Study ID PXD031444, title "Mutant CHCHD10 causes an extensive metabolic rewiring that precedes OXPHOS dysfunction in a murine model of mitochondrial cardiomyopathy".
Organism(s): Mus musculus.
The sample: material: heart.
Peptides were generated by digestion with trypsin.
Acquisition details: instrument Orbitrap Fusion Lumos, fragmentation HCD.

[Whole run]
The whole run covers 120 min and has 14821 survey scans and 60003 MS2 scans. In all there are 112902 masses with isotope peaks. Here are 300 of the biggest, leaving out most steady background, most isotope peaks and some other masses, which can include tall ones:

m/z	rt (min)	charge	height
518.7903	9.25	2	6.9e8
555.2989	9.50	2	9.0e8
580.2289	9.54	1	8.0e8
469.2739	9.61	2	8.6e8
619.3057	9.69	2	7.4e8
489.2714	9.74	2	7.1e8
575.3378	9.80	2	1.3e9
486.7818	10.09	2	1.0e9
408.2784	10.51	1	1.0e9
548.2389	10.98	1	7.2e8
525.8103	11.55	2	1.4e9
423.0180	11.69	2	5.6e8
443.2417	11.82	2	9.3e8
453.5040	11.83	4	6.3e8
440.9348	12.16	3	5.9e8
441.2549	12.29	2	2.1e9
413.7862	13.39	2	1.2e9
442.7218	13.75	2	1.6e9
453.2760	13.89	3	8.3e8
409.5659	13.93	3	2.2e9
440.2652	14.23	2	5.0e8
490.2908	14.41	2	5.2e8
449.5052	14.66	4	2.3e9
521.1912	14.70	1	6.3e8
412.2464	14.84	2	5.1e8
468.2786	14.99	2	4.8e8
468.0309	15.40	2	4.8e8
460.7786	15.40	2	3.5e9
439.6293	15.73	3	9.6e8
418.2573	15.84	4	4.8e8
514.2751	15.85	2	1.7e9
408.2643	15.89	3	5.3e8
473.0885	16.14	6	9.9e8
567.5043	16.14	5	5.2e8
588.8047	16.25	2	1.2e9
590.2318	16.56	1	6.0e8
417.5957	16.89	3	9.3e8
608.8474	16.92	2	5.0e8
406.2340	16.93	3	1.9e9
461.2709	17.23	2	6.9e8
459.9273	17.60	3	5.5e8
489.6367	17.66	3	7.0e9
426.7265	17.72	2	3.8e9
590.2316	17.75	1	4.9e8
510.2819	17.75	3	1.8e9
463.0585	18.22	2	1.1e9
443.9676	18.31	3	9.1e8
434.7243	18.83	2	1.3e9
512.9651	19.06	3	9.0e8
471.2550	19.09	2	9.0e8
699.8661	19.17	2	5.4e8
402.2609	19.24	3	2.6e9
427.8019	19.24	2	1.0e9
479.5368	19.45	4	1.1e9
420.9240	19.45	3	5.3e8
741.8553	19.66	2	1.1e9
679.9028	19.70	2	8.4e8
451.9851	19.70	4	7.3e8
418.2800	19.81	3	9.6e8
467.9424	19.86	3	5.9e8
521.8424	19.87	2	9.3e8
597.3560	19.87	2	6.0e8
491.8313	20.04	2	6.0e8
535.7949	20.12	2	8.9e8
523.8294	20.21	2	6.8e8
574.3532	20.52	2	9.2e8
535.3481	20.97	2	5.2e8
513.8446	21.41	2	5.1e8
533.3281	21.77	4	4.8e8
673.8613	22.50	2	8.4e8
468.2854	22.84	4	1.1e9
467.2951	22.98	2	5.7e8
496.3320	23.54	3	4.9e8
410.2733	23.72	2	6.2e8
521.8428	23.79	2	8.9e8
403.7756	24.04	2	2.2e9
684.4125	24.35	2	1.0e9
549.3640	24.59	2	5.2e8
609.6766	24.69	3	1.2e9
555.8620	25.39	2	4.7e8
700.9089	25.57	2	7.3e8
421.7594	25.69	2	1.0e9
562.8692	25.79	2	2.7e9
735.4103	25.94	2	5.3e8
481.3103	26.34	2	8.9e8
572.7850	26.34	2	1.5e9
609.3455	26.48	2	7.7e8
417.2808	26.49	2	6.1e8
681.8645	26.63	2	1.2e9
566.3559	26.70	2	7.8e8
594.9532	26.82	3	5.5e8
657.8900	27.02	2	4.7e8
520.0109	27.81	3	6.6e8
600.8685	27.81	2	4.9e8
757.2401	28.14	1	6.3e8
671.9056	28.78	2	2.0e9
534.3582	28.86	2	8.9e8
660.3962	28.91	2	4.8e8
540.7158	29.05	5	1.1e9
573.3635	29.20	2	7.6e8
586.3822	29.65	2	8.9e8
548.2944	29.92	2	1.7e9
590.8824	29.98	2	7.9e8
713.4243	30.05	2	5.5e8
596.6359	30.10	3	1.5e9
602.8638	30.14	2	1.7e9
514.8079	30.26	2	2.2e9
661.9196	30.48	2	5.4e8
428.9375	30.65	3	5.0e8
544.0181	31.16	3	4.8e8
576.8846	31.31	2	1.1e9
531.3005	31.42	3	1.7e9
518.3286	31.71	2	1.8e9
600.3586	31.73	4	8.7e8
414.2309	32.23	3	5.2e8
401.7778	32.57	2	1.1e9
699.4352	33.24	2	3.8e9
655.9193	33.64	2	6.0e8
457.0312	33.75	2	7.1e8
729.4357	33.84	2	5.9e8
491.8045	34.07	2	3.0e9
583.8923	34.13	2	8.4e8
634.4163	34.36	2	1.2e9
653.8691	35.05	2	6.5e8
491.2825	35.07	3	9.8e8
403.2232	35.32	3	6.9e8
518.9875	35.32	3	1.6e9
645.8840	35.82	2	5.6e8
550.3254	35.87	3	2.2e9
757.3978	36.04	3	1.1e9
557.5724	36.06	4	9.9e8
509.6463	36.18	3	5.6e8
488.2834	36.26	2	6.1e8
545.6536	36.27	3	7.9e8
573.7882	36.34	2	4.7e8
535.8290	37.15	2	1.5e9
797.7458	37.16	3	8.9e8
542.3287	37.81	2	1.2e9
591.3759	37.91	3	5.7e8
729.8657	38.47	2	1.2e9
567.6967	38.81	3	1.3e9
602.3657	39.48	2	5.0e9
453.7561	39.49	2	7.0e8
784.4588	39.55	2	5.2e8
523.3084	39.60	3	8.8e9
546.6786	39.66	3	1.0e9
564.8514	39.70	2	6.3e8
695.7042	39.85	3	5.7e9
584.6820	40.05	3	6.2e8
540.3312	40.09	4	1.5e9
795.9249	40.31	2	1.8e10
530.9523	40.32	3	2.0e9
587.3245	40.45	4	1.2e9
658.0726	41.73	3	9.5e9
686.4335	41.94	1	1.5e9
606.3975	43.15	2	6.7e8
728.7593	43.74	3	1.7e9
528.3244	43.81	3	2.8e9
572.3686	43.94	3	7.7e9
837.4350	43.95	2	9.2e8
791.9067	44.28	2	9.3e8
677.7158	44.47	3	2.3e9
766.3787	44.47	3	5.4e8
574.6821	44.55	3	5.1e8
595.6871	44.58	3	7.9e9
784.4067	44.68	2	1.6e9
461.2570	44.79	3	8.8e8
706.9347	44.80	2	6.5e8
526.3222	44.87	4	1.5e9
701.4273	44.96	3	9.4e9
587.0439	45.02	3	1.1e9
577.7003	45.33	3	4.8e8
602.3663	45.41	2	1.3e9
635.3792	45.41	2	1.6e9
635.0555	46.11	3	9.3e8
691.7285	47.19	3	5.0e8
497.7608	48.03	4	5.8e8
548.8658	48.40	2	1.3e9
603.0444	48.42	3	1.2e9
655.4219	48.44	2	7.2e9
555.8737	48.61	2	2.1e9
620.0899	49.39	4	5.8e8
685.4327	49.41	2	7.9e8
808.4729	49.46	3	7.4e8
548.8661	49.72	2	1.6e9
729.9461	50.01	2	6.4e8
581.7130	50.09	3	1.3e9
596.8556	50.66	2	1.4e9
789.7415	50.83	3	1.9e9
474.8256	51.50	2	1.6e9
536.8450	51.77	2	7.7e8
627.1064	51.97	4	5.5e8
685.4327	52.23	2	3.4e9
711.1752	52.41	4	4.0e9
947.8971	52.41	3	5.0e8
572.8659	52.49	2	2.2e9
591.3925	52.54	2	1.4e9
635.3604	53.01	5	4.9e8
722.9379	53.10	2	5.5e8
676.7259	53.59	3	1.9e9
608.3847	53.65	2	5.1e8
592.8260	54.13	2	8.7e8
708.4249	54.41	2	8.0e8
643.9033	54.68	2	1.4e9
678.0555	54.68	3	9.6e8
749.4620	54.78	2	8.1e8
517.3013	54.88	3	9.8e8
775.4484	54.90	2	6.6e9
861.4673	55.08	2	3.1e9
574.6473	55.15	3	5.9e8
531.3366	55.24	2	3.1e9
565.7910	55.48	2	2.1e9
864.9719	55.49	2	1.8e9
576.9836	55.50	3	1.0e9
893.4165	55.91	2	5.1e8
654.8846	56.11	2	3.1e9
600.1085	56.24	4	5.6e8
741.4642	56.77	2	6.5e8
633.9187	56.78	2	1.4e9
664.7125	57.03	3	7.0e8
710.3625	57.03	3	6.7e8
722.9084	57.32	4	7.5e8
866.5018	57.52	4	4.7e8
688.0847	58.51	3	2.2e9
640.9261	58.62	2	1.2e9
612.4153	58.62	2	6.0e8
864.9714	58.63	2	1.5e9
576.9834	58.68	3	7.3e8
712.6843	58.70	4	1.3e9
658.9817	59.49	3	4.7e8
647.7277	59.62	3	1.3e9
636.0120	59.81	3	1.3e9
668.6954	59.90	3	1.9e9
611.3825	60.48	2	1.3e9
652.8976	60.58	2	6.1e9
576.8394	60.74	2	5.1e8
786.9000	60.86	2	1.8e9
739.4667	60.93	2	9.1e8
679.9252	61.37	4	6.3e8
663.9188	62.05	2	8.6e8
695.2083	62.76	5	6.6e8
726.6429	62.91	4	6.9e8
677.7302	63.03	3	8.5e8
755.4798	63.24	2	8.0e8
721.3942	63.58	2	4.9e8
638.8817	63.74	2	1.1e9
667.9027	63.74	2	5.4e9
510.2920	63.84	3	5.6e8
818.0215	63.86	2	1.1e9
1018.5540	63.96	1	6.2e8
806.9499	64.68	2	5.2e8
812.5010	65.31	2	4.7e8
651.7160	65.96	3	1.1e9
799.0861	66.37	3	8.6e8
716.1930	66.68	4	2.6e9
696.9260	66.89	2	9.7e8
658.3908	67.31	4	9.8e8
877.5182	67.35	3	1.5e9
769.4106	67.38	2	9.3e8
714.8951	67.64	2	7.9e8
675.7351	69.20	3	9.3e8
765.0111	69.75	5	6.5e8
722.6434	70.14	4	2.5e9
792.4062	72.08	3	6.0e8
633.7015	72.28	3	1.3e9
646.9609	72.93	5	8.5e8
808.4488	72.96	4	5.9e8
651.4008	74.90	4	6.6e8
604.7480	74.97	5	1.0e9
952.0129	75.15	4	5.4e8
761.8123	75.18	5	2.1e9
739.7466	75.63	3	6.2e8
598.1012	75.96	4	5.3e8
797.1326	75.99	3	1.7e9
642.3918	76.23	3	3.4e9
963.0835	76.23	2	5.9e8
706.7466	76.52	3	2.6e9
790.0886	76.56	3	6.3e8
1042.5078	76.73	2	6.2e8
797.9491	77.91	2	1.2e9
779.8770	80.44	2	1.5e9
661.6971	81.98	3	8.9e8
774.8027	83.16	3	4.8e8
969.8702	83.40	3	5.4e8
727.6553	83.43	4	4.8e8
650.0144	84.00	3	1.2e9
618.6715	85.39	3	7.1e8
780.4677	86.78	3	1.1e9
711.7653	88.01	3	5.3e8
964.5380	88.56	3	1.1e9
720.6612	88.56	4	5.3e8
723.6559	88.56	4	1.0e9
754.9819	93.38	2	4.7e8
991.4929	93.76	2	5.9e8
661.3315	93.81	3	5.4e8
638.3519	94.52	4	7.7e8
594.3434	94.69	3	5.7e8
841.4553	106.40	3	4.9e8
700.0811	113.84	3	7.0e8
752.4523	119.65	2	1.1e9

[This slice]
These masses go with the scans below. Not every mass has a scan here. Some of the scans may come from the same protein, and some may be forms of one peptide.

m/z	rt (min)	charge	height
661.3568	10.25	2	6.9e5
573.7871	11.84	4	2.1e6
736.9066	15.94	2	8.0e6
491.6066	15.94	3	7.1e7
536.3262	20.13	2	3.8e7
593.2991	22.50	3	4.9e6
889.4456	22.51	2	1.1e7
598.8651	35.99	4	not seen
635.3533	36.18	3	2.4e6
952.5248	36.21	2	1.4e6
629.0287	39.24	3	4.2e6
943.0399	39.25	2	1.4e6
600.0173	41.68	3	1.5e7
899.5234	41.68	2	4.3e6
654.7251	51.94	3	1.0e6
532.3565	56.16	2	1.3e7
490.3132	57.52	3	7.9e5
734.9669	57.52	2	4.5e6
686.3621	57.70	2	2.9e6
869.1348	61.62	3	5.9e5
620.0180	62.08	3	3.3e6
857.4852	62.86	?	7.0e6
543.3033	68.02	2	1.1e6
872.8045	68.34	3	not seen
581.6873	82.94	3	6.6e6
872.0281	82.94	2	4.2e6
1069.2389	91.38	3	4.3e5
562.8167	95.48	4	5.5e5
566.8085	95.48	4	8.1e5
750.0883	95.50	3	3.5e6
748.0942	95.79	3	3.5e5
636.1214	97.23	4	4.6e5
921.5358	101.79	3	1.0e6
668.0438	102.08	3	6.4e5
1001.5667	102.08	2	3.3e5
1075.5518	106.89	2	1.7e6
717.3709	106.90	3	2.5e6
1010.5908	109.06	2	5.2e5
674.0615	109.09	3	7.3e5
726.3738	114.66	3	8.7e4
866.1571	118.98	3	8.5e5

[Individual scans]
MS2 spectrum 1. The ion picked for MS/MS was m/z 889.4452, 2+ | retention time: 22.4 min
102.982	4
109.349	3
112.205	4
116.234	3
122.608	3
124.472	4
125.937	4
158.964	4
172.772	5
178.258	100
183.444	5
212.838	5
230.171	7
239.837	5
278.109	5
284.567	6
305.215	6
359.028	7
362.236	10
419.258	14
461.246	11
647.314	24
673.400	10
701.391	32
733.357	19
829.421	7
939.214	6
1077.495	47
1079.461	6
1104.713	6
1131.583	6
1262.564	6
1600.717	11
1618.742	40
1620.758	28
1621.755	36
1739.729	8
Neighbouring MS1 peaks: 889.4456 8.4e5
Proposed sequence: [TMTpro]-GGPGQPGFEGEQGTR (probable, 90%)
Peak identities: 305.215: whole tag | 362.236: b1 | 419.258: b2 | 461.246: y4 | 647.314: y6 | 673.400: a5 | 701.391: b5 | 1077.495: y10 | 1131.583: b9 | 1262.564: y12

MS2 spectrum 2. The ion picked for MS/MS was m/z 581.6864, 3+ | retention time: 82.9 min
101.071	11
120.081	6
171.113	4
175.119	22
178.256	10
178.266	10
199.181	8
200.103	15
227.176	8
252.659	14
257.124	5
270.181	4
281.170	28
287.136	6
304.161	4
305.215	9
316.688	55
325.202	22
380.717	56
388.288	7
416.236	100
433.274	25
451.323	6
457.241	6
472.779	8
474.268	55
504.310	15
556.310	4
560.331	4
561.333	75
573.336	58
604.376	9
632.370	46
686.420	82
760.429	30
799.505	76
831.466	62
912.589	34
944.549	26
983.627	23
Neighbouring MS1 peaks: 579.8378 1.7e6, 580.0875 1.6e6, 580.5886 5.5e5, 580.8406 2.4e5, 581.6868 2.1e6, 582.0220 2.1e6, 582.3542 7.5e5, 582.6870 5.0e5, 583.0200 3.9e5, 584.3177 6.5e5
Proposed sequence: [TMTpro]-QAGAQALILVGLER (confident, 99%)
Peak identities: 101.071: immonium Q | 171.113: internal GL | 175.119: y1 | 199.181: internal LI-28 | 200.103: internal AQ | 227.176: internal LI | 257.124: internal GAQ | 270.181: internal LVG | 287.136: y2-17 | 304.161: y2 | 305.215: whole tag | 433.274: b1 | 457.241: y4-17 | 474.268: y4 | 504.310: b2 | 556.310: y5-17 | 561.333: b3 | 573.336: y5 | 604.376: a4 | 632.370: b4 | 686.420: y6 | 760.429: b5 | 799.505: y7 | 831.466: b6 | 912.589: y8 | 944.549: b7 | 983.627: y9

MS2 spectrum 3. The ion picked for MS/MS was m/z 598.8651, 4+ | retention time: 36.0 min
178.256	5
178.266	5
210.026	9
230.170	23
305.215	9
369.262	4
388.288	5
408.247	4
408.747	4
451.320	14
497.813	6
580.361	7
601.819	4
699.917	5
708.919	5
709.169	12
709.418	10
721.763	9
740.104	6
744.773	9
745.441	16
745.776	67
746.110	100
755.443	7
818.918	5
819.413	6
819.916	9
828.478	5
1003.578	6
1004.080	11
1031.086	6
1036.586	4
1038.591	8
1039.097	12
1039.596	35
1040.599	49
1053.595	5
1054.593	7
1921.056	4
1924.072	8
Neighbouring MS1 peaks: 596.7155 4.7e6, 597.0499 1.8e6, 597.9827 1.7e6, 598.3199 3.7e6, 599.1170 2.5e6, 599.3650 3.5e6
Proposed sequence: [TMTpro]-K[TMTpro]QEAEWK[TMTpro]EK[TMTpro] (probable, 90%)
Peak identities: 305.215: whole tag | 369.262: b1(2+) | 451.320: y1 | 497.813: b3(2+) | 580.361: y2 | 699.917: y6(2+)

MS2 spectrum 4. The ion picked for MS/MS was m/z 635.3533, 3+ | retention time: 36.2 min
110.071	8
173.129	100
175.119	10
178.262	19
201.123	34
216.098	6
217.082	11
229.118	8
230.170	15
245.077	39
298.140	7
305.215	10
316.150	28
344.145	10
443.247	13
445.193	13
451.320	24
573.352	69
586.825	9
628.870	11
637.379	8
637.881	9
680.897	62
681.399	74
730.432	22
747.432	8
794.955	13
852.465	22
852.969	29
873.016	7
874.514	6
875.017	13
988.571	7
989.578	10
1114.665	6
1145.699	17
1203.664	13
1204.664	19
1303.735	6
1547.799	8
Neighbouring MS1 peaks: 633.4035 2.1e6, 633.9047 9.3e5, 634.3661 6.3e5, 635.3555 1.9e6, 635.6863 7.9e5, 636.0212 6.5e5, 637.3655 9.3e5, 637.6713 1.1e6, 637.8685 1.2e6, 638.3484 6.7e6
Proposed sequence: SLDEVSQPAQELK[TMTpro]R (confident, 99%)
Peak identities: 173.129: a2 | 175.119: y1 | 201.123: b2 | 216.098: internal SQ | 217.082: internal DE-28 | 229.118: internal LD | 245.077: internal DE | 298.140: b3-18 | 305.215: whole tag | 316.150: b3 | 344.145: internal DEV | 445.193: b4 | 573.352: y7(2+) | 628.870: y8-17(2+) | 637.379: y8(2+) | 637.881: y8(2+) 13C | 680.897: y9(2+) | 681.399: y9(2+) 13C | 730.432: y10(2+) | 794.955: y11(2+) | 852.465: y12(2+) | 852.969: y12(2+) 13C | 1145.699: y7

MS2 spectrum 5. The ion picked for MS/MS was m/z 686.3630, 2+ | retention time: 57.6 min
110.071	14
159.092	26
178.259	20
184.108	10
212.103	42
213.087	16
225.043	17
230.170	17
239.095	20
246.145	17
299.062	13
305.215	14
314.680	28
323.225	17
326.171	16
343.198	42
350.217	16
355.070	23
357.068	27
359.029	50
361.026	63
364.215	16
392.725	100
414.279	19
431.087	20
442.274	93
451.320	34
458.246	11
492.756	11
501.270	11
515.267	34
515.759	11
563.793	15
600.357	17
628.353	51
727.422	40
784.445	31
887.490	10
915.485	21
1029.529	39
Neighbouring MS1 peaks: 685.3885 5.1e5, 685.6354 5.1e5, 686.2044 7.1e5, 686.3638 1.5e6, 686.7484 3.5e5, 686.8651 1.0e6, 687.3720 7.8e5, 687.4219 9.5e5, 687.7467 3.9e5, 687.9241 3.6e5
Proposed sequence: [TMTpro]-HWVGMNPNL (confident, 99%)
Peak identities: 110.071: immonium H | 159.092: immonium W | 184.108: internal NP-28 | 212.103: internal NP | 246.145: y2 | 305.215: whole tag | 326.171: y3-17 | 343.198: y3 | 392.725: b4(2+) | 414.279: a1 | 442.274: b1 | 458.246: b5(2+) | 515.267: b6(2+) | 563.793: b7(2+) | 600.357: a2 | 628.353: b2 | 727.422: b3 | 784.445: b4 | 887.490: a5 | 915.485: b5 | 1029.529: b6

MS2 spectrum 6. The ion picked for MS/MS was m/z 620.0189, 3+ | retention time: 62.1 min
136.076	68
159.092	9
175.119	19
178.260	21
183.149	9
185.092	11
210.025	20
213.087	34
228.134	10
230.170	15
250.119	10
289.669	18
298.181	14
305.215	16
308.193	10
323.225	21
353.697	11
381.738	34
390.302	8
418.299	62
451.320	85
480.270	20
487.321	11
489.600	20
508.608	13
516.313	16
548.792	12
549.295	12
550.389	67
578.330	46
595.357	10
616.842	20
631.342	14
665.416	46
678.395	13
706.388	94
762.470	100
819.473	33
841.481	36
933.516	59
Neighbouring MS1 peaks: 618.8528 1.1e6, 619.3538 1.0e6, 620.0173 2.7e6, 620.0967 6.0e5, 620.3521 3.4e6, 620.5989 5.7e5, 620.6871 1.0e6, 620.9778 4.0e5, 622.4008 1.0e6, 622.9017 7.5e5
Proposed sequence: [TMTpro]-LC[Carbamidomethyl]QLNYPDVK[TMTpro] (confident, 99%)
Peak identities: 136.076: immonium Y | 185.092: internal PD-28 | 213.087: internal PD | 228.134: internal LN | 305.215: whole tag | 381.738: y4(2+) | 390.302: a1 | 418.299: b1 | 451.320: y1 | 550.389: y2 | 578.330: b2 | 665.416: y3 | 678.395: a3 | 706.388: b3 | 762.470: y4 | 819.473: b4 | 933.516: b5

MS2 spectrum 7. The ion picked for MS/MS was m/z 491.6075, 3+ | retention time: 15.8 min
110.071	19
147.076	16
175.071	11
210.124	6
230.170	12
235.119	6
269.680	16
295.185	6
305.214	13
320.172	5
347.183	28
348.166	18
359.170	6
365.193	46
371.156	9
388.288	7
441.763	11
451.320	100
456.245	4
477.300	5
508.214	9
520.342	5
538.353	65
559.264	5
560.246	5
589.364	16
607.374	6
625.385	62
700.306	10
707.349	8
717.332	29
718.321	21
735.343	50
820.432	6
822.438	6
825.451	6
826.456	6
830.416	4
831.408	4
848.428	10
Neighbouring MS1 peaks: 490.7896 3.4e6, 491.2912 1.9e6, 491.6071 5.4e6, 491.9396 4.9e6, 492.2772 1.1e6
Proposed sequence: QVHPDTGISSK[TMTpro] (confident, 99%)
Peak identities: 110.071: immonium H | 147.076: internal SS-28 | 175.071: internal SS | 210.124: b2-18 | 235.119: internal HP | 269.680: y2(2+) | 305.214: whole tag | 347.183: b3-18 | 348.166: b3-17 | 359.170: b7-18(2+) | 365.193: b3 | 371.156: internal PDTG | 451.320: y1 | 520.342: y2-18 | 538.353: y2 | 559.264: b5-18 | 560.246: b5-17 | 607.374: y3-18 | 625.385: y3 | 707.349: a7 | 717.332: b7-18 | 718.321: b7-17 | 735.343: b7 | 820.432: a8 | 830.416: b8-18 | 831.408: b8-17 | 848.428: b8

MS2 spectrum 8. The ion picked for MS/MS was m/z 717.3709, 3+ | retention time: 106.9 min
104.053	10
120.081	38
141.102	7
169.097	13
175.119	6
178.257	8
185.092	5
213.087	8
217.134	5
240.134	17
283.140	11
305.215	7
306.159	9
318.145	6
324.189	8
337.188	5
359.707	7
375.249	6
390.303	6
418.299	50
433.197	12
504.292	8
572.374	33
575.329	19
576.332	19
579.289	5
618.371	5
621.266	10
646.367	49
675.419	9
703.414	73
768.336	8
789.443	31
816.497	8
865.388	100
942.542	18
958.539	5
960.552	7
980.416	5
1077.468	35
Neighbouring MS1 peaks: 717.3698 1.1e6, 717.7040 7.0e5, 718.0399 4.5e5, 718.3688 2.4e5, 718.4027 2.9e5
Proposed sequence: [TMTpro]-LPGMIGSLPDPFGEEMR (confident, 99%)
Peak identities: 104.053: immonium M | 120.081: immonium F | 175.119: y1 | 185.092: internal PD-28 | 213.087: internal PD | 305.215: whole tag | 306.159: y2 | 390.303: a1 | 418.299: b1 | 433.197: y7(2+) | 572.374: b3 | 621.266: y5 | 675.419: a4 | 703.414: b4 | 768.336: y6 | 816.497: b5 | 865.388: y7 | 942.542: b7-18 | 960.552: b7 | 980.416: y8 | 1077.468: y9

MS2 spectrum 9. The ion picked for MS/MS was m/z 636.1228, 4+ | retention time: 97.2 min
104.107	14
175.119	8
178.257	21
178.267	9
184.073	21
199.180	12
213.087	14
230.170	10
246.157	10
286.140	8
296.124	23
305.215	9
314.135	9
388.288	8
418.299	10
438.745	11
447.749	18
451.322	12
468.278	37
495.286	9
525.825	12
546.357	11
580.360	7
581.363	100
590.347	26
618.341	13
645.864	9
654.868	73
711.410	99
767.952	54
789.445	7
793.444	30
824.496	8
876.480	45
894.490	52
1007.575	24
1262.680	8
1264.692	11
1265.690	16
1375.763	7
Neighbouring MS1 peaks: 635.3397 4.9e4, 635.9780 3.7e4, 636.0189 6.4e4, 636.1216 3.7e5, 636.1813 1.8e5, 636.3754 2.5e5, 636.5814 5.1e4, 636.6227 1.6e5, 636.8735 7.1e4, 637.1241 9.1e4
Proposed sequence: [TMTpro]-YLPDTLLLEEC[Carbamidomethyl]GLLRK[TMTpro] (confident, 99%)
Peak identities: 213.087: internal PD | 296.124: internal PDT-18 | 305.215: whole tag | 314.135: internal PDT | 451.322: y1 | 468.278: b1 | 525.825: y6(2+) | 581.363: b2 | 590.347: y7(2+) | 645.864: y8-18(2+) | 654.868: y8(2+) | 711.410: y9(2+) | 767.952: y10(2+) | 793.444: b4 | 824.496: y11(2+) | 876.480: b5-18 | 894.490: b5 | 1007.575: b6

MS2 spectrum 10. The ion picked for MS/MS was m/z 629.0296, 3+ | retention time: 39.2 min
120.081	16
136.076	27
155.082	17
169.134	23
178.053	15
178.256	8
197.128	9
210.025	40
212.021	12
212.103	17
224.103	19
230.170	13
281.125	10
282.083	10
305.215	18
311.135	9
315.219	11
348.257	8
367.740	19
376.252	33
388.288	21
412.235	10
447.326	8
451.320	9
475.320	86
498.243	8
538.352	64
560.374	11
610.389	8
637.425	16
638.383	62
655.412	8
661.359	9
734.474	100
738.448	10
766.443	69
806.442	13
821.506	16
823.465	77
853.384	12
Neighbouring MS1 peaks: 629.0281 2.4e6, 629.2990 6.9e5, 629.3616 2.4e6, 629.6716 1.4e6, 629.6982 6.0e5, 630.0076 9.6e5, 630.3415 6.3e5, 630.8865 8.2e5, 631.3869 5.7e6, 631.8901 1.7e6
Proposed sequence: [TMTpro]-AVYQGPGSSPVK[TMTpro]S (confident, 99%)
Peak identities: 136.076: immonium Y | 155.082: internal GP | 169.134: internal PV-28 | 197.128: internal PV | 212.103: internal GPG | 305.215: whole tag | 348.257: a1 | 367.740: y4(2+) | 376.252: b1 | 447.326: a2 | 475.320: b2 | 538.352: y2 | 610.389: a3 | 637.425: y3 | 638.383: b3 | 734.474: y4 | 738.448: a4 | 766.443: b4 | 806.442: b5-17 | 821.506: y5 | 823.465: b5

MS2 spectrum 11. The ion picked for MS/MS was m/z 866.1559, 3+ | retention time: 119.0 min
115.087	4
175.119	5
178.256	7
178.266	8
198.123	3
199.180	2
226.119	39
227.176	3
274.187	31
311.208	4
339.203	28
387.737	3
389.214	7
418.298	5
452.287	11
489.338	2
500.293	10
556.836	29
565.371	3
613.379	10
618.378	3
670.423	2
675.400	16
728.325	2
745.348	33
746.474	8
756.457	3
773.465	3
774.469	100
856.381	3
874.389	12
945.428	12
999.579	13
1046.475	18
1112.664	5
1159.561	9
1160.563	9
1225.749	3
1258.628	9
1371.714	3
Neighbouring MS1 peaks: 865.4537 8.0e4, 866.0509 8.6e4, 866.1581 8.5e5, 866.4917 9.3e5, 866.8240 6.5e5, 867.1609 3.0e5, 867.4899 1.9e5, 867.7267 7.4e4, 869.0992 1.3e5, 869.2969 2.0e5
Proposed sequence: [TMTpro]-IAEGVPQLLIVLTAEPSGDDVR (confident, 99%)
Peak identities: 175.119: y1 | 198.123: internal PQ-28 | 199.180: internal LL-28 | 226.119: internal PQ | 227.176: internal LL | 274.187: y2 | 339.203: internal PQL | 389.214: y3 | 418.298: b1 | 452.287: internal PQLL | 489.338: b2 | 565.371: internal PQLLI | 618.378: b3 | 675.400: b4 | 728.325: y7-17 | 745.348: y7 | 746.474: a5 | 756.457: b5-18 | 774.469: b5 | 856.381: y8-18 | 874.389: y8 | 945.428: y9 | 999.579: b7 | 1046.475: y10 | 1112.664: b8 | 1159.561: y11 | 1160.563: y11 13C | 1225.749: b9 | 1258.628: y12 | 1371.714: y13

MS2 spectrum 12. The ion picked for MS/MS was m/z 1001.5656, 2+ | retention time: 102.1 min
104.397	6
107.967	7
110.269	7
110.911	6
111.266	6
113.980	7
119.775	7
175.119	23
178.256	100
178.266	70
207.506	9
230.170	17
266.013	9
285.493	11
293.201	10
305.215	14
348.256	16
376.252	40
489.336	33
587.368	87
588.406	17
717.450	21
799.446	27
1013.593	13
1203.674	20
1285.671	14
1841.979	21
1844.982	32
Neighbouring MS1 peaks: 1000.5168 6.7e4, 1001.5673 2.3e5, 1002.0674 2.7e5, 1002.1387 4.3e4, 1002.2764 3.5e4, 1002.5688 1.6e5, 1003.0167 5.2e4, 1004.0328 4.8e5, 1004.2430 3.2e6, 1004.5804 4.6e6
Proposed sequence: [TMTpro]-ALVENC[Carbamidomethyl]LVPDLWIR (confident, 99%)
Peak identities: 175.119: y1 | 305.215: whole tag | 348.256: a1 | 376.252: b1 | 489.336: b2 | 587.368: y4 | 588.406: b3 | 717.450: b4 | 799.446: y6 | 1203.674: b8 | 1285.671: y10

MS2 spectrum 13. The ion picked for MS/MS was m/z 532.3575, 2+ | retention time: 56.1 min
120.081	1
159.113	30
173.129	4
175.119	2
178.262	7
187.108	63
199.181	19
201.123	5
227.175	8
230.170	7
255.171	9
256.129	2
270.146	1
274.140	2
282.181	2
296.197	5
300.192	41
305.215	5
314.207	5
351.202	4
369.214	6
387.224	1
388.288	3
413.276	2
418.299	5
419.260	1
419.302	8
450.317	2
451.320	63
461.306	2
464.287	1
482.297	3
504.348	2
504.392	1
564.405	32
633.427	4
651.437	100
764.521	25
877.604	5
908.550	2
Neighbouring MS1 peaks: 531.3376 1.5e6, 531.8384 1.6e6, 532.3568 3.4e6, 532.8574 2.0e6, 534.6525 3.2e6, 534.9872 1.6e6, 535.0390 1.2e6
Proposed sequence: SVLISLK[TMTpro] (possible, 50%); alternatively SVIISIK[TMTpro] (possible, 50%)
I/L variants: identical fragment masses.
Peak identities for the leading candidate: 159.113: a2 | 173.129: internal IS-28 | 187.108: b2 | 199.181: internal LI-28 | 201.123: internal IS | 227.175: internal LI | 282.181: b3-18 | 296.197: internal LIS-18 | 300.192: b3 | 305.215: whole tag | 314.207: internal LIS | 413.276: b4 | 451.320: y1 | 482.297: b5-18 | 564.405: y2 | 633.427: y3-18 | 651.437: y3 | 764.521: y4 | 877.604: y5

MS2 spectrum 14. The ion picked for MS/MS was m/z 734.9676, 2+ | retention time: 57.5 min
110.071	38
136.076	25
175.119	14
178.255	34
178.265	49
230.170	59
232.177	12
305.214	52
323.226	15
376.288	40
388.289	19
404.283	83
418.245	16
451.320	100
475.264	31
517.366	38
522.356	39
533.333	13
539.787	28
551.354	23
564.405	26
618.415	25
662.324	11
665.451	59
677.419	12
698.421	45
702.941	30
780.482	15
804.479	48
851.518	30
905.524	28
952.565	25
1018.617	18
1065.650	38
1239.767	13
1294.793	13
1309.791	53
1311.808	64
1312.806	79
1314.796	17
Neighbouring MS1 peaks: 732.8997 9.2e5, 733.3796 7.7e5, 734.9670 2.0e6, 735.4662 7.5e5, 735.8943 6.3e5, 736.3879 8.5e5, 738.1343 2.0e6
Proposed sequence: [TMTpro]-VLTADTLK[TMTpro] (confident, 99%)
Peak identities: 305.214: whole tag | 376.288: a1 | 404.283: b1 | 451.320: y1 | 517.366: b2 | 533.333: y7(2+) | 564.405: y2 | 618.415: b3 | 665.451: y3 | 780.482: y4 | 804.479: b5 | 851.518: y5 | 905.524: b6 | 952.565: y6 | 1018.617: b7 | 1065.650: y7

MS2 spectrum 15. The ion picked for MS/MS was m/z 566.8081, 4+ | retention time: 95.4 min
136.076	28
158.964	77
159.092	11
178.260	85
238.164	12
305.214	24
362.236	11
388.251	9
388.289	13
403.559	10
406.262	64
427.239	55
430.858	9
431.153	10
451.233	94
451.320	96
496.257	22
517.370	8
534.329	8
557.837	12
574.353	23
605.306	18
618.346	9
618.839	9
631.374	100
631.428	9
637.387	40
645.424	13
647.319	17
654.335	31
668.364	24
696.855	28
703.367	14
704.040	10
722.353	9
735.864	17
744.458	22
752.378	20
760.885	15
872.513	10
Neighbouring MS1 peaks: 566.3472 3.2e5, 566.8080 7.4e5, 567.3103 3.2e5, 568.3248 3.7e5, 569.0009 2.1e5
Proposed sequence: [TMTpro]-TPAGLQVLNDYLADK[TMTpro], carrying a calcium ion in place of two protons (+37.947 Da) at an undetermined site (probable, 90%)
Peak identities: 136.076: immonium Y | 305.214: whole tag | 406.262: b1 | 451.320: y1 | 574.353: b3 | 631.374: b4 | 637.387: y3 | 647.319: y8(2+) | 696.855: y9(2+) | 744.458: b5 | 752.378: y10-17(2+) | 760.885: y10(2+) | 872.513: b6

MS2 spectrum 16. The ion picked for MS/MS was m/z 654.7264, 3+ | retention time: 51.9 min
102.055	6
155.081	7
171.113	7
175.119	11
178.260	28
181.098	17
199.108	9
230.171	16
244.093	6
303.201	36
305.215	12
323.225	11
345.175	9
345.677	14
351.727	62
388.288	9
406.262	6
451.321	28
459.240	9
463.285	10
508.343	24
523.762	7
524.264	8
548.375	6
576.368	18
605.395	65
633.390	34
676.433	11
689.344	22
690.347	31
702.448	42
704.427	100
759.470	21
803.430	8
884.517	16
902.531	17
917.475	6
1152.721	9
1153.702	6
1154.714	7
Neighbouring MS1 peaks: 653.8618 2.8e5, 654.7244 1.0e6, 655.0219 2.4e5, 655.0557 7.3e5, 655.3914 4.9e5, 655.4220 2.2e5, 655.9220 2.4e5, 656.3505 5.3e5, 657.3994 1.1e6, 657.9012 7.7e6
Proposed sequence: [TMTpro]-TGIGAPTISTGPPGK[TMTpro] (confident, 99%)
Peak identities: 155.081: internal GP | 171.113: internal GI | 181.098: internal PT-18 | 199.108: internal PT | 303.201: y3(2+) | 305.215: whole tag | 351.727: y4(2+) | 406.262: b1 | 451.321: y1 | 463.285: b2 | 508.343: y2 | 548.375: a3 | 576.368: b3 | 605.395: y3 | 633.390: b4 | 676.433: a5 | 702.448: y4 | 704.427: b5 | 759.470: y5 | 884.517: b7-18 | 902.531: b7

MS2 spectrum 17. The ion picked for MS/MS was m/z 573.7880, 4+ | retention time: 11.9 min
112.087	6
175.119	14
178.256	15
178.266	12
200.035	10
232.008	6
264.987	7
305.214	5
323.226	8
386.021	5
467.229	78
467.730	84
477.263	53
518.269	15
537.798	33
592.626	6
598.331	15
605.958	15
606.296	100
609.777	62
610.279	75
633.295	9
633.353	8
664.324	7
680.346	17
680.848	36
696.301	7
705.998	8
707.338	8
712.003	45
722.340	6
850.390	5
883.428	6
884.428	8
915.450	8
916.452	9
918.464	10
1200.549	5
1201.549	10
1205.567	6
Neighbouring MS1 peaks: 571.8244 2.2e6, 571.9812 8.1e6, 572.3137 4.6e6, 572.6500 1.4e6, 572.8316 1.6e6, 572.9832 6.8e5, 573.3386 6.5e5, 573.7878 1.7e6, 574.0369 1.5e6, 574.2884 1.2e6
Proposed sequence: [TMTpro]-GDVGIRGDP[Oxidation]GDSGRDSQQR (possible, 40%); alternatively anything else (possible, 60%)
Peak identities: 112.087: immonium R-17 | 175.119: y1 | 305.214: whole tag | 467.229: y8(2+) | 467.730: y8(2+) 13C | 477.263: b2 | 518.269: y4 | 537.798: b8(2+) | 605.958: y17(3+) | 609.777: y11(2+) | 610.279: y11(2+) 13C | 633.295: y5 | 633.353: b4 | 680.346: b11(2+) | 850.390: y16-17(2+)

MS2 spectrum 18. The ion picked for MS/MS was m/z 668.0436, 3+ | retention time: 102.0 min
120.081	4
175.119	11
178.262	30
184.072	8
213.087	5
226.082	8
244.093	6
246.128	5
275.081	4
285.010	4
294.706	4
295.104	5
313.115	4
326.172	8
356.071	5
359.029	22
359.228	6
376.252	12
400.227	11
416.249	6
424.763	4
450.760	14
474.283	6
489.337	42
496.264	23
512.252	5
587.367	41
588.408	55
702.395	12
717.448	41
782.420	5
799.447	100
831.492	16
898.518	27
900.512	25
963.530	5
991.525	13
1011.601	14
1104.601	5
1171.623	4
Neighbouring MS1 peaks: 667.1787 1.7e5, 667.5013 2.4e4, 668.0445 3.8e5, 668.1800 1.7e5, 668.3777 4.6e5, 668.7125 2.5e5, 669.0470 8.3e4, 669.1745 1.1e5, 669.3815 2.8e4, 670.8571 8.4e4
Same neutral mass as scan 12, in a different charge state and at about the same time. The peaks in common include scan 12's b1, b2, b3, b4, y1, y4 and y6.
Proposed sequence: [TMTpro]-ALVENC[Carbamidomethyl]LVPDLWIR (confident, 99%)
Peak identities: 175.119: y1 | 213.087: internal PD | 226.082: internal EN-18 | 244.093: internal EN | 275.081: internal NC[Carbamidomethyl] | 326.172: internal PDL | 376.252: b1 | 400.227: y6(2+) | 474.283: y3 | 489.337: b2 | 512.252: internal PDLW | 587.367: y4 | 588.408: b3 | 702.395: y5 | 717.448: b4 | 782.420: y6-17 | 799.447: y6 | 831.492: b5 | 898.518: y7 | 963.530: a6 | 991.525: b6 | 1011.601: y8 | 1104.601: b7 | 1171.623: y9

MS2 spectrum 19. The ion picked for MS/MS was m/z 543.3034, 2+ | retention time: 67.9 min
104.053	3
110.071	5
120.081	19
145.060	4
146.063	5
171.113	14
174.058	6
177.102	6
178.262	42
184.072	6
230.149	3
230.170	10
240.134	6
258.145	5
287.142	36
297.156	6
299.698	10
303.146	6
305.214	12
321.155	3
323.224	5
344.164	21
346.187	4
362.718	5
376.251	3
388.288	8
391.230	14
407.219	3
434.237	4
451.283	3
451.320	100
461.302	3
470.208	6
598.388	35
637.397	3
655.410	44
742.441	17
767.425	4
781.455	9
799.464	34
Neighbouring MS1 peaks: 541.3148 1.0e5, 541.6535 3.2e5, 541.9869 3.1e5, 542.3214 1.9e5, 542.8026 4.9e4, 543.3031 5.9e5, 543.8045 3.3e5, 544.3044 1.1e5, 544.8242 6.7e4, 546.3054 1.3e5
Proposed sequence: [Acetyl]-MLGSGFK[TMTpro] (confident, 99%)
Peak identities: 104.053: immonium M | 120.081: immonium F | 145.060: internal GS | 146.063: a1 | 171.113: internal LG | 174.058: b1 | 240.134: internal LGS-18 | 258.145: internal LGS | 287.142: b2 | 305.214: whole tag | 344.164: b3 | 362.718: y4-18(2+) | 391.230: y5-18(2+) | 451.320: y1 | 470.208: b5-18 | 598.388: y2 | 637.397: y3-18 | 655.410: y3 | 742.441: y4 | 781.455: y5-18 | 799.464: y5

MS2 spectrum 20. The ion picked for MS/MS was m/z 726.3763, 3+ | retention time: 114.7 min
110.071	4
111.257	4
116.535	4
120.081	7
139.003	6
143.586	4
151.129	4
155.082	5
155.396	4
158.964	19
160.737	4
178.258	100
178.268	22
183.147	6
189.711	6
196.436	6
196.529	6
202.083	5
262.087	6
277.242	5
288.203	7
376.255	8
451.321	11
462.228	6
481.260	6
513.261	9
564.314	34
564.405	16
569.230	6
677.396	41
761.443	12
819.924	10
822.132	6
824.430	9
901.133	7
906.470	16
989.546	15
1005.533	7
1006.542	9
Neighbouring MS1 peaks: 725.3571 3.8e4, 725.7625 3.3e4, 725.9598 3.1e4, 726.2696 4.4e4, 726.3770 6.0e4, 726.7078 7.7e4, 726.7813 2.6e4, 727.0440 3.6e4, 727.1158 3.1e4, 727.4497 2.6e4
Proposed sequence: [TMTpro]-AMGIM[Oxidation]NSFVNDIFERI (possible, 45%); alternatively [TMTpro]-AM[Oxidation]GIMNSFVNDIFERI (possible, 45%)
These differ only in where the modification sits.
Peak identities for the leading candidate: 120.081: immonium F | 288.203: y2 | 376.255: b1 | 564.314: b3 | 677.396: b4 | 824.430: b5 | 906.470: y7 | 1005.533: y8

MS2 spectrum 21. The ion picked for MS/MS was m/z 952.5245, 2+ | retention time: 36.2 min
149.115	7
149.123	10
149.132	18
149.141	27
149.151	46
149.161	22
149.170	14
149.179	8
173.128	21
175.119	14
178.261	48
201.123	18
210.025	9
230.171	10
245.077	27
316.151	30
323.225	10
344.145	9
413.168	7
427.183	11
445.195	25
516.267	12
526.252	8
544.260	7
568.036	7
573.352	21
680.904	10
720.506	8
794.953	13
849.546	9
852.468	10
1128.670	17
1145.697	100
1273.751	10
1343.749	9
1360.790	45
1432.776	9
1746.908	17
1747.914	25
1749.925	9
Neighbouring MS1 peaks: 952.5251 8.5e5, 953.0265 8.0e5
Same neutral mass as scan 4, in a different charge state and at about the same time. The peaks in common include that scan's b3, b4, y1, y7, y7(2+), y9(2+), y11(2+) and y12(2+).
Proposed sequence: SLDEVSQPAQELK[TMTpro]R (confident, 99%)
Peak identities: 173.128: a2 | 175.119: y1 | 201.123: b2 | 245.077: internal DE | 316.151: b3 | 344.145: internal DEV | 427.183: b4-18 | 445.195: b4 | 516.267: a5 | 526.252: b5-18 | 544.260: b5 | 573.352: y7(2+) | 680.904: y9(2+) | 720.506: y3 | 794.953: y11(2+) | 849.546: y4 | 852.468: y12(2+) | 1128.670: y7-17 | 1145.697: y7 | 1273.751: y8 | 1343.749: y9-17 | 1360.790: y9

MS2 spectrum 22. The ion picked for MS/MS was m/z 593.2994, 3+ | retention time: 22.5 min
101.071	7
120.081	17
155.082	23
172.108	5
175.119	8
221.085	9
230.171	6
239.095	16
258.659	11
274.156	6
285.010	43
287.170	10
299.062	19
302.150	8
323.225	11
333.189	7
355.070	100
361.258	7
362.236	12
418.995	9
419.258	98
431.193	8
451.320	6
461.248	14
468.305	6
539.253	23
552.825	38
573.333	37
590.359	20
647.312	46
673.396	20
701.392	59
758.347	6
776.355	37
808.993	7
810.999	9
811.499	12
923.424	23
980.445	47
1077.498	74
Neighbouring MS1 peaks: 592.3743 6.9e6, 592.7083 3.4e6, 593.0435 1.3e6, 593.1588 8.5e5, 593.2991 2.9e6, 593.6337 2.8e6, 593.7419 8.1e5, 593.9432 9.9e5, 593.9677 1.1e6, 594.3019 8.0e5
Same neutral mass as scan 1, at another charge and at about the same time. Shared peaks include scan 1's b1, b2, b5, y4, y6 and y10.
Proposed sequence: [TMTpro]-GGPGQPGFEGEQGTR (confident, 99%)
Peak identities: 101.071: immonium Q | 120.081: immonium F | 155.082: internal GP | 175.119: y1 | 302.150: internal PGF | 333.189: y3 | 362.236: b1 | 419.258: b2 | 431.193: internal PGFE | 461.248: y4 | 539.253: y10(2+) | 573.333: b4 | 647.312: y6 | 673.396: a5 | 701.392: b5 | 758.347: y7-18 | 776.355: y7 | 923.424: y8 | 980.445: y9 | 1077.498: y10

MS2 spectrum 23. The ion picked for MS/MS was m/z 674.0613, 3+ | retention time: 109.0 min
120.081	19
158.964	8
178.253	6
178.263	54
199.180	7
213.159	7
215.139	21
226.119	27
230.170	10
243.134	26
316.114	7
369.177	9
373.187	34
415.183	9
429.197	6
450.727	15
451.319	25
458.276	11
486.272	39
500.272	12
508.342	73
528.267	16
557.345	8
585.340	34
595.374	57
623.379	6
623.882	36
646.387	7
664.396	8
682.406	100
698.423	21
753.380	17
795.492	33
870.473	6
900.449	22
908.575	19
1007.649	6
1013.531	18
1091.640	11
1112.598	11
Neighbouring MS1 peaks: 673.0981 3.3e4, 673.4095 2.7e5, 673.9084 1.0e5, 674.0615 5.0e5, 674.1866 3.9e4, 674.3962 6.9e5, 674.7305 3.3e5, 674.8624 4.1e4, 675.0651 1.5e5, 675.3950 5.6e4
Proposed sequence: IEEGVPQFLVLISSGK[TMTpro] (confident, 99%)
Peak identities: 120.081: immonium F | 213.159: internal LV | 215.139: a2 | 226.119: internal PQ | 243.134: b2 | 316.114: internal EEG | 373.187: internal PQF | 415.183: internal EEGV | 429.197: b4 | 451.319: y1 | 486.272: internal PQFL | 500.272: a5 | 508.342: y2 | 528.267: b5 | 585.340: internal PQFLV | 595.374: y3 | 664.396: y4-18 | 682.406: y4 | 698.423: internal PQFLVL | 753.380: b7 | 795.492: y5 | 900.449: b8 | 908.575: y6 | 1007.649: y7 | 1013.531: b9 | 1112.598: b10

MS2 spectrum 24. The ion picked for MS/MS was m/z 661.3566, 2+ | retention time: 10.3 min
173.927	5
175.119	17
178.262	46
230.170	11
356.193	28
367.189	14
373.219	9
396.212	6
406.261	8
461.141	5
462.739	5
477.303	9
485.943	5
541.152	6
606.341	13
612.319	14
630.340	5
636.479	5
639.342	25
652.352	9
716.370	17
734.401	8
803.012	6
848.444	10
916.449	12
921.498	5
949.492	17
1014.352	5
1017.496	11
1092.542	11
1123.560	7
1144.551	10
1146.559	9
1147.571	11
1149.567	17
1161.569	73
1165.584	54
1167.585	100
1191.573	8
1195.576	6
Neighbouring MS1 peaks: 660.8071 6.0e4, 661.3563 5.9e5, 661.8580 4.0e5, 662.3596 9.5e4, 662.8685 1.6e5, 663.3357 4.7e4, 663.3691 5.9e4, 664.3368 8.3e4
Proposed sequence: [TMTpro]-TAEQGGTPTR (confident, 99%)
Peak identities: 175.119: y1 | 356.193: y3-17 | 373.219: y3 | 406.261: b1 | 477.303: b2 | 606.341: b3 | 652.352: precursor-18(2+) | 716.370: y7 | 734.401: b4 | 848.444: b6 | 916.449: y9 | 921.498: a7 | 949.492: b7

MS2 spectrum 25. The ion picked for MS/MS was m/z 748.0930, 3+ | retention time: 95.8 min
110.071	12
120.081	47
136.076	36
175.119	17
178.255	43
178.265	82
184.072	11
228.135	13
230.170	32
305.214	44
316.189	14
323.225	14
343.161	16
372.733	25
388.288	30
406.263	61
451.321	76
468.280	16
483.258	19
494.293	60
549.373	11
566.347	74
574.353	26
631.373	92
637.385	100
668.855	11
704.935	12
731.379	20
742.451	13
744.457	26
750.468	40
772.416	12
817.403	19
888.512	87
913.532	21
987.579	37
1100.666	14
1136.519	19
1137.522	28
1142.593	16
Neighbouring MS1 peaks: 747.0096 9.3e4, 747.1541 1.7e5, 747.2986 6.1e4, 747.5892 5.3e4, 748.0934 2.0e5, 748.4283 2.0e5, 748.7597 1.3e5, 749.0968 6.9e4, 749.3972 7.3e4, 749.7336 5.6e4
Proposed sequence: no peptide assigned

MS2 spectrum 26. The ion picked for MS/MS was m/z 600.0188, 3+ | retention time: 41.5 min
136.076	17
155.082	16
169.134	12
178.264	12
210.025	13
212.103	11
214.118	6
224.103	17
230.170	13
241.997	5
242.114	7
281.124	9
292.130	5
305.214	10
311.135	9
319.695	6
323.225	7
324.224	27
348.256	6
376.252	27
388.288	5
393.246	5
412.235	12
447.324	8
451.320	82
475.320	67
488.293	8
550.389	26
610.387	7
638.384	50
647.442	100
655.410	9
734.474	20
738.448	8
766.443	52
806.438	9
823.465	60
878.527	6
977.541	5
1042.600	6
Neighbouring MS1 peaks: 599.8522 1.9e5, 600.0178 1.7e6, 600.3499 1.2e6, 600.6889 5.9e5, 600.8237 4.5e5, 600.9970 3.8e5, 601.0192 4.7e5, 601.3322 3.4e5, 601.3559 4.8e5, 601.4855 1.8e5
Relative to scan 10, this peptide measures about 87.03 Da lighter. Shared peaks include scan 10's b1, b2, b3, b4 and b5. Shifted by that mass, divided by the ion's charge: that scan's y2 to 451.320 (y1 here), y3 to 550.389 (y2 here), y4 to 647.442 (y3 here), y4(2+) to 324.224 (y3(2+) here), y5 to 734.474 (y4 here).
Proposed sequence: [TMTpro]-AVYQGPGSSPVK[TMTpro] (confident, 99%)
Peak identities: 136.076: immonium Y | 155.082: internal GP | 212.103: internal GPG | 224.103: internal PGS-18 | 242.114: internal PGS | 292.130: internal YQ | 305.214: whole tag | 324.224: y3(2+) | 348.256: a1 | 376.252: b1 | 447.324: a2 | 451.320: y1 | 475.320: b2 | 488.293: y7(2+) | 550.389: y2 | 610.387: a3 | 638.384: b3 | 647.442: y3 | 734.474: y4 | 738.448: a4 | 766.443: b4 | 806.438: b5-17 | 823.465: b5 | 878.527: y6 | 977.541: b7

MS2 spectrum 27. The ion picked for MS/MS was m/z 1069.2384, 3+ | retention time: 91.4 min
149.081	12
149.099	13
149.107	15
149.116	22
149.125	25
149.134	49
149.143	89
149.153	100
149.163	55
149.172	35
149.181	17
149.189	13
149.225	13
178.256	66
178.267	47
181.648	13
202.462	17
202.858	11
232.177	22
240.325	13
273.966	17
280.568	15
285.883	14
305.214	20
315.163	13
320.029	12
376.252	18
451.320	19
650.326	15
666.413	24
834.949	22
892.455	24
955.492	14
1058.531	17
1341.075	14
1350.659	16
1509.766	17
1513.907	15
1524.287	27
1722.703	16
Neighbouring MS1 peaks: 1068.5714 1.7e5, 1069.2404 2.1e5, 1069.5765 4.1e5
Proposed sequence: [TMTpro]-AC[Carbamidomethyl]NLEVILGFDGSRDQNVFVSQK[TMTpro] as its M+1 isotope (likely, 75%); alternatively anything else (unlikely, 25%)
Peak identities: 305.214: whole tag | 376.252: b1 | 451.320: y1 | 650.326: b3 | 666.413: y3 | 834.949: y12(2+) | 892.455: b5

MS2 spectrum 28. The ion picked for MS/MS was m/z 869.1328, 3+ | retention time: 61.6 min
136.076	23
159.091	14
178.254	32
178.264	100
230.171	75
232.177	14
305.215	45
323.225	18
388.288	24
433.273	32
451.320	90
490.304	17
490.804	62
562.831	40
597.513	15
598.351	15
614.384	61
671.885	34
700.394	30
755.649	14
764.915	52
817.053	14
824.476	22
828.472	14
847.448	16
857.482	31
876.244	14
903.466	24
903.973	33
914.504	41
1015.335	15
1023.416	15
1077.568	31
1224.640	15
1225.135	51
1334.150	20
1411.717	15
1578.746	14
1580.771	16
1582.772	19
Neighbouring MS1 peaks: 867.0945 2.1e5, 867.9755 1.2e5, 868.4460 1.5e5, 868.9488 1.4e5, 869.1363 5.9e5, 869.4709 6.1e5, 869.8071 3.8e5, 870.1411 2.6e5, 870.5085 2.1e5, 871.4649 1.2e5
Proposed sequence: [TMTpro]-QK[TMTpro]DGSAFGEYGGWYK[TMTpro] (confident, 99%)
Peak identities: 136.076: immonium Y | 159.091: immonium W | 305.215: whole tag | 433.273: b1 | 451.320: y1 | 490.804: b3(2+) | 562.831: b5(2+) | 598.351: b6(2+) | 614.384: y2 | 671.885: b7(2+) | 700.394: b8(2+) | 764.915: b9(2+) | 857.482: y4 | 903.466: b12(2+) | 903.973: b12(2+) 13C | 914.504: y5 | 1077.568: y6

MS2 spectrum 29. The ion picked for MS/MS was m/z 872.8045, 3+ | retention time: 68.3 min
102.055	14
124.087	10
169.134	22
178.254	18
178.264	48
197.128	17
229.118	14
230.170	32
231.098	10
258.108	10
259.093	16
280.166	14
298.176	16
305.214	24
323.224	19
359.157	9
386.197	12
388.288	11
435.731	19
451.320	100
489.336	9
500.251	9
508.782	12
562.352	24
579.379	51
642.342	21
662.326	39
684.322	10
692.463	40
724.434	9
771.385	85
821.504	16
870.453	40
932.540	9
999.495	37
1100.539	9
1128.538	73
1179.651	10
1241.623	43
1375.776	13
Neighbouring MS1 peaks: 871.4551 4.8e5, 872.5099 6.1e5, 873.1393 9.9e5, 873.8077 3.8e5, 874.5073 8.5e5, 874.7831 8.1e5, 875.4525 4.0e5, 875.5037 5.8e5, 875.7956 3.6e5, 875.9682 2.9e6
Proposed sequence: [TMTpro]-SSYEVEELPVTEQELQK[TMTpro] (confident, 99%)
Peak identities: 102.055: immonium E | 169.134: internal PV-28 | 197.128: internal PV | 229.118: internal EV | 231.098: internal TE | 258.108: internal EQ | 259.093: internal EE | 280.166: internal PVT-18 | 298.176: internal PVT | 305.214: whole tag | 359.157: internal TEQ | 451.320: y1 | 562.352: y2-17 | 579.379: y2 | 642.342: b3 | 684.322: internal PVTEQE | 692.463: y3 | 771.385: b4 | 821.504: y4 | 870.453: b5 | 932.540: y5-17 | 999.495: b6 | 1100.539: a7 | 1128.538: b7 | 1179.651: y7 | 1241.623: b8 | 1375.776: y9

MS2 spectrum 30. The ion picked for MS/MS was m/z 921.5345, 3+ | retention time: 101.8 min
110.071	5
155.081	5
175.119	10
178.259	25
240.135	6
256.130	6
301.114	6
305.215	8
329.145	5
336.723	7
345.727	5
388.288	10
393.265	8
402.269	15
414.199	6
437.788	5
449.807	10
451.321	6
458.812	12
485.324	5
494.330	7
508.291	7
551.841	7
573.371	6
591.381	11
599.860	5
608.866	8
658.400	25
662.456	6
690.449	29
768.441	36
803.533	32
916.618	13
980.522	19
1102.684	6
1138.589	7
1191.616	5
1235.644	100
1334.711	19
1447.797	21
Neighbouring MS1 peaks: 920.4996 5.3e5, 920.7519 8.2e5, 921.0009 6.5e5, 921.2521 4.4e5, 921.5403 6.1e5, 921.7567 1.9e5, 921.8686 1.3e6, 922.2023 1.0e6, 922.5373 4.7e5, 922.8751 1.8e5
Proposed sequence: [TMTpro]-KGTVLLADNVIVPGTPDFLAYVR (possible, 50%); alternatively K[TMTpro]GTVLLADNVIVPGTPDFLAYVR (possible, 45%)
These differ only in where the modification sits.
Peak identities for the leading candidate: 155.081: internal PG | 175.119: y1 | 256.130: internal PGT | 301.114: internal ADN | 305.215: whole tag | 329.145: internal DNV | 336.723: b4-18(2+) | 345.727: b4(2+) | 393.265: b5-18(2+) | 402.269: b5(2+) | 414.199: internal LADN | 449.807: b6-18(2+) | 458.812: b6(2+) | 485.324: b7-18(2+) | 494.330: b7(2+) | 508.291: y4 | 551.841: b8(2+) | 573.371: b3-18 | 591.381: b3 | 599.860: b9-18(2+) | 608.866: b9(2+) | 658.400: b10(2+) | 662.456: a4 | 690.449: b4 | 768.441: y6 | 803.533: b5 | 916.618: b6 | 980.522: y8 | 1102.684: b8 | 1138.589: y10 | 1235.644: y11 | 1334.711: y12 | 1447.797: y13

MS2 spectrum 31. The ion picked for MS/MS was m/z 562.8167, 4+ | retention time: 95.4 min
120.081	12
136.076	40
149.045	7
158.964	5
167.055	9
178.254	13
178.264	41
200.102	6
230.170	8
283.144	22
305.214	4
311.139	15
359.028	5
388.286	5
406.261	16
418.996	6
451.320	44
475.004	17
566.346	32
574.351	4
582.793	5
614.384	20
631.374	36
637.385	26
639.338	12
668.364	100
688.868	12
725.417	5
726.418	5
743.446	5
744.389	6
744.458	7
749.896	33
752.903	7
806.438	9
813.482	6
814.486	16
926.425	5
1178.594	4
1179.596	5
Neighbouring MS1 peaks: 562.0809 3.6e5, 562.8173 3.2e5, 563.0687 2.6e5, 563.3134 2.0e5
Relative to scan 15, this peptide measures about 15.97 Da lighter. Recurring here: that scan's b1, b3, b4, b5, y1 and y3. Shifted by that mass, divided by the ion's charge: scan 15's y8(2+) to 639.338, y9(2+) to 688.868, y10(2+) to 752.903.
Proposed sequence: [TMTpro]-TPAGLQVLNDYLADK[TMTpro] with a sodium ion in place of a proton (+21.982 Da); the site is not settled (probable, 90%)
Peak identities: 136.076: immonium Y | 305.214: whole tag | 406.261: b1 | 451.320: y1 | 566.346: y2 | 574.351: b3 | 582.793: y7(2+) | 631.374: b4 | 637.385: y3 | 639.338: y8(2+) | 688.868: y9(2+) | 744.389: y10-17(2+) | 744.458: b5 | 752.903: y10(2+)

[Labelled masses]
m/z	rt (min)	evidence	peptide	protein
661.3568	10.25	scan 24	[TMTpro]-TAEQGGTPTR	Vps13d
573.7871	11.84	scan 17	[TMTpro]-GDVGIRGDP[Oxidation]GDSGRDSQQR (only a guess)	Col6a3, if the peptide is right
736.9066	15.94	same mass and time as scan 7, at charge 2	QVHPDTGISSK[TMTpro]	H2bc4 (or a close relative)
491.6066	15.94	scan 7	QVHPDTGISSK[TMTpro]	H2bc4 (or a close relative)
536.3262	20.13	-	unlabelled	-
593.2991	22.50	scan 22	[TMTpro]-GGPGQPGFEGEQGTR	Col6a3
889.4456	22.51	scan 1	[TMTpro]-GGPGQPGFEGEQGTR	Col6a3
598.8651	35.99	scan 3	[TMTpro]-K[TMTpro]QEAEWK[TMTpro]EK[TMTpro]	Clta
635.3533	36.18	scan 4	SLDEVSQPAQELK[TMTpro]R	Col6a3
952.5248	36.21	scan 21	SLDEVSQPAQELK[TMTpro]R	Col6a3
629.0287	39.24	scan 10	[TMTpro]-AVYQGPGSSPVK[TMTpro]S	Comt
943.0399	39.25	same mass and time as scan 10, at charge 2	[TMTpro]-AVYQGPGSSPVK[TMTpro]S	Comt
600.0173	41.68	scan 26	[TMTpro]-AVYQGPGSSPVK[TMTpro]	Comt
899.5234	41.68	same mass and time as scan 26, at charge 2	[TMTpro]-AVYQGPGSSPVK[TMTpro]	Comt
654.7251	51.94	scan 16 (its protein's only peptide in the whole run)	[TMTpro]-TGIGAPTISTGPPGK[TMTpro]	Chil3 (rests on one peptide)
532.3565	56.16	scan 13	SVLISLK[TMTpro] (I or L uncertain)	Clta (or a close relative)
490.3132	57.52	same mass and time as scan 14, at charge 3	[TMTpro]-VLTADTLK[TMTpro]	Col6a3
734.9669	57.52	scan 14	[TMTpro]-VLTADTLK[TMTpro]	Col6a3
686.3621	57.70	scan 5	[TMTpro]-HWVGMNPNL	Nudt12
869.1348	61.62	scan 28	[TMTpro]-QK[TMTpro]DGSAFGEYGGWYK[TMTpro]	Klc1
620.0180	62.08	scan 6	[TMTpro]-LC[Carbamidomethyl]QLNYPDVK[TMTpro]	Nudt12
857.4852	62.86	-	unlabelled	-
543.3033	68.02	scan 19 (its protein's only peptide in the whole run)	[Acetyl]-MLGSGFK[TMTpro]	Ist1 (rests on one peptide)
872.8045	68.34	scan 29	[TMTpro]-SSYEVEELPVTEQELQK[TMTpro]	Vps13d
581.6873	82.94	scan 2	[TMTpro]-QAGAQALILVGLER	Col6a3
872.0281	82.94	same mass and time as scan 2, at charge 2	[TMTpro]-QAGAQALILVGLER	Col6a3
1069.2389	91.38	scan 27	[TMTpro]-AC[Carbamidomethyl]NLEVILGFDGSRDQNVFVSQK[TMTpro] as its M+1 isotope (uncertain)	Col6a3, if the peptide is right
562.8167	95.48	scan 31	[TMTpro]-TPAGLQVLNDYLADK[TMTpro] with a sodium ion in place of a proton (+21.982 Da) (unlocalised)	Eef1b
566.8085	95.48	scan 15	[TMTpro]-TPAGLQVLNDYLADK[TMTpro], carrying a calcium ion in place of two protons (+37.947 Da) at an undetermined site	Eef1b
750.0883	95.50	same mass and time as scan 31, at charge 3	[TMTpro]-TPAGLQVLNDYLADK[TMTpro] + a sodium ion in place of a proton (+21.982 Da) (site open)	Eef1b
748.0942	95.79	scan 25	unlabelled	-
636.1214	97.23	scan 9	[TMTpro]-YLPDTLLLEEC[Carbamidomethyl]GLLRK[TMTpro]	Comt
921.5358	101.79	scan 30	[TMTpro]-KGTVLLADNVIVPGTPDFLAYVR (site uncertain)	Comt
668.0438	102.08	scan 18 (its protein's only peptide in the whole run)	[TMTpro]-ALVENC[Carbamidomethyl]LVPDLWIR	Sart3 (rests on one peptide)
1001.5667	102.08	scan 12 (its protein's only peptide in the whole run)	[TMTpro]-ALVENC[Carbamidomethyl]LVPDLWIR	Sart3 (rests on one peptide)
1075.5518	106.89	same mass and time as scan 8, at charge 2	[TMTpro]-LPGMIGSLPDPFGEEMR	Asah1
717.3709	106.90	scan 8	[TMTpro]-LPGMIGSLPDPFGEEMR	Asah1
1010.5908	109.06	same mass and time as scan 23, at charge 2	IEEGVPQFLVLISSGK[TMTpro]	Col6a3
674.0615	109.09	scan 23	IEEGVPQFLVLISSGK[TMTpro]	Col6a3
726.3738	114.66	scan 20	[TMTpro]-AMGIM[Oxidation]NSFVNDIFERI (site uncertain)	H2bc4 (or a close relative)
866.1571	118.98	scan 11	[TMTpro]-IAEGVPQLLIVLTAEPSGDDVR	Col6a3

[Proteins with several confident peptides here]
- Scans 1, 2, 4, 11, 14, 21, 22 and 23: 6 peptides of Collagen alpha-3(VI) chain (Col6a3, E9PWQ3). These scans cover residues 560-573, 1125-1146, 1329-1344, 1921-1928, 1968-1981 and 2210-2224 of its 3284 residues. Scans 17 and 27 may belong here too.
- Scans 3 and 13: 2 peptides of Clathrin light chain A (Clta, O08585). These scans cover residues 129-137 and 223-229 of its 235 residues. 1 of the peptides could also come from a close relative.
- Scans 5 and 6: 2 peptides of NAD-capped RNA hydrolase NUDT12 (Nudt12, Q9DCN1). These scans cover residues 176-185 and 454-462 of its 462 residues.
- Scans 7 and 20: 2 peptides of Histone H2B type 1-C/E/G (H2bc4, Q6ZWY9). These scans cover residues 48-74 of its 126 residues. Each could also come from a close relative.
- Scans 9, 10, 26 and 30: 4 peptides of Catechol O-methyltransferase (Comt, O88587). These scans cover residues 190-227 and 253-265 of its 265 residues.
- Scans 24 and 29: 2 peptides of Vacuolar protein sorting 13D (Vps13d, B1ART2). These scans cover residues 3803-3819 and 3975-3984 of its 4390 residues.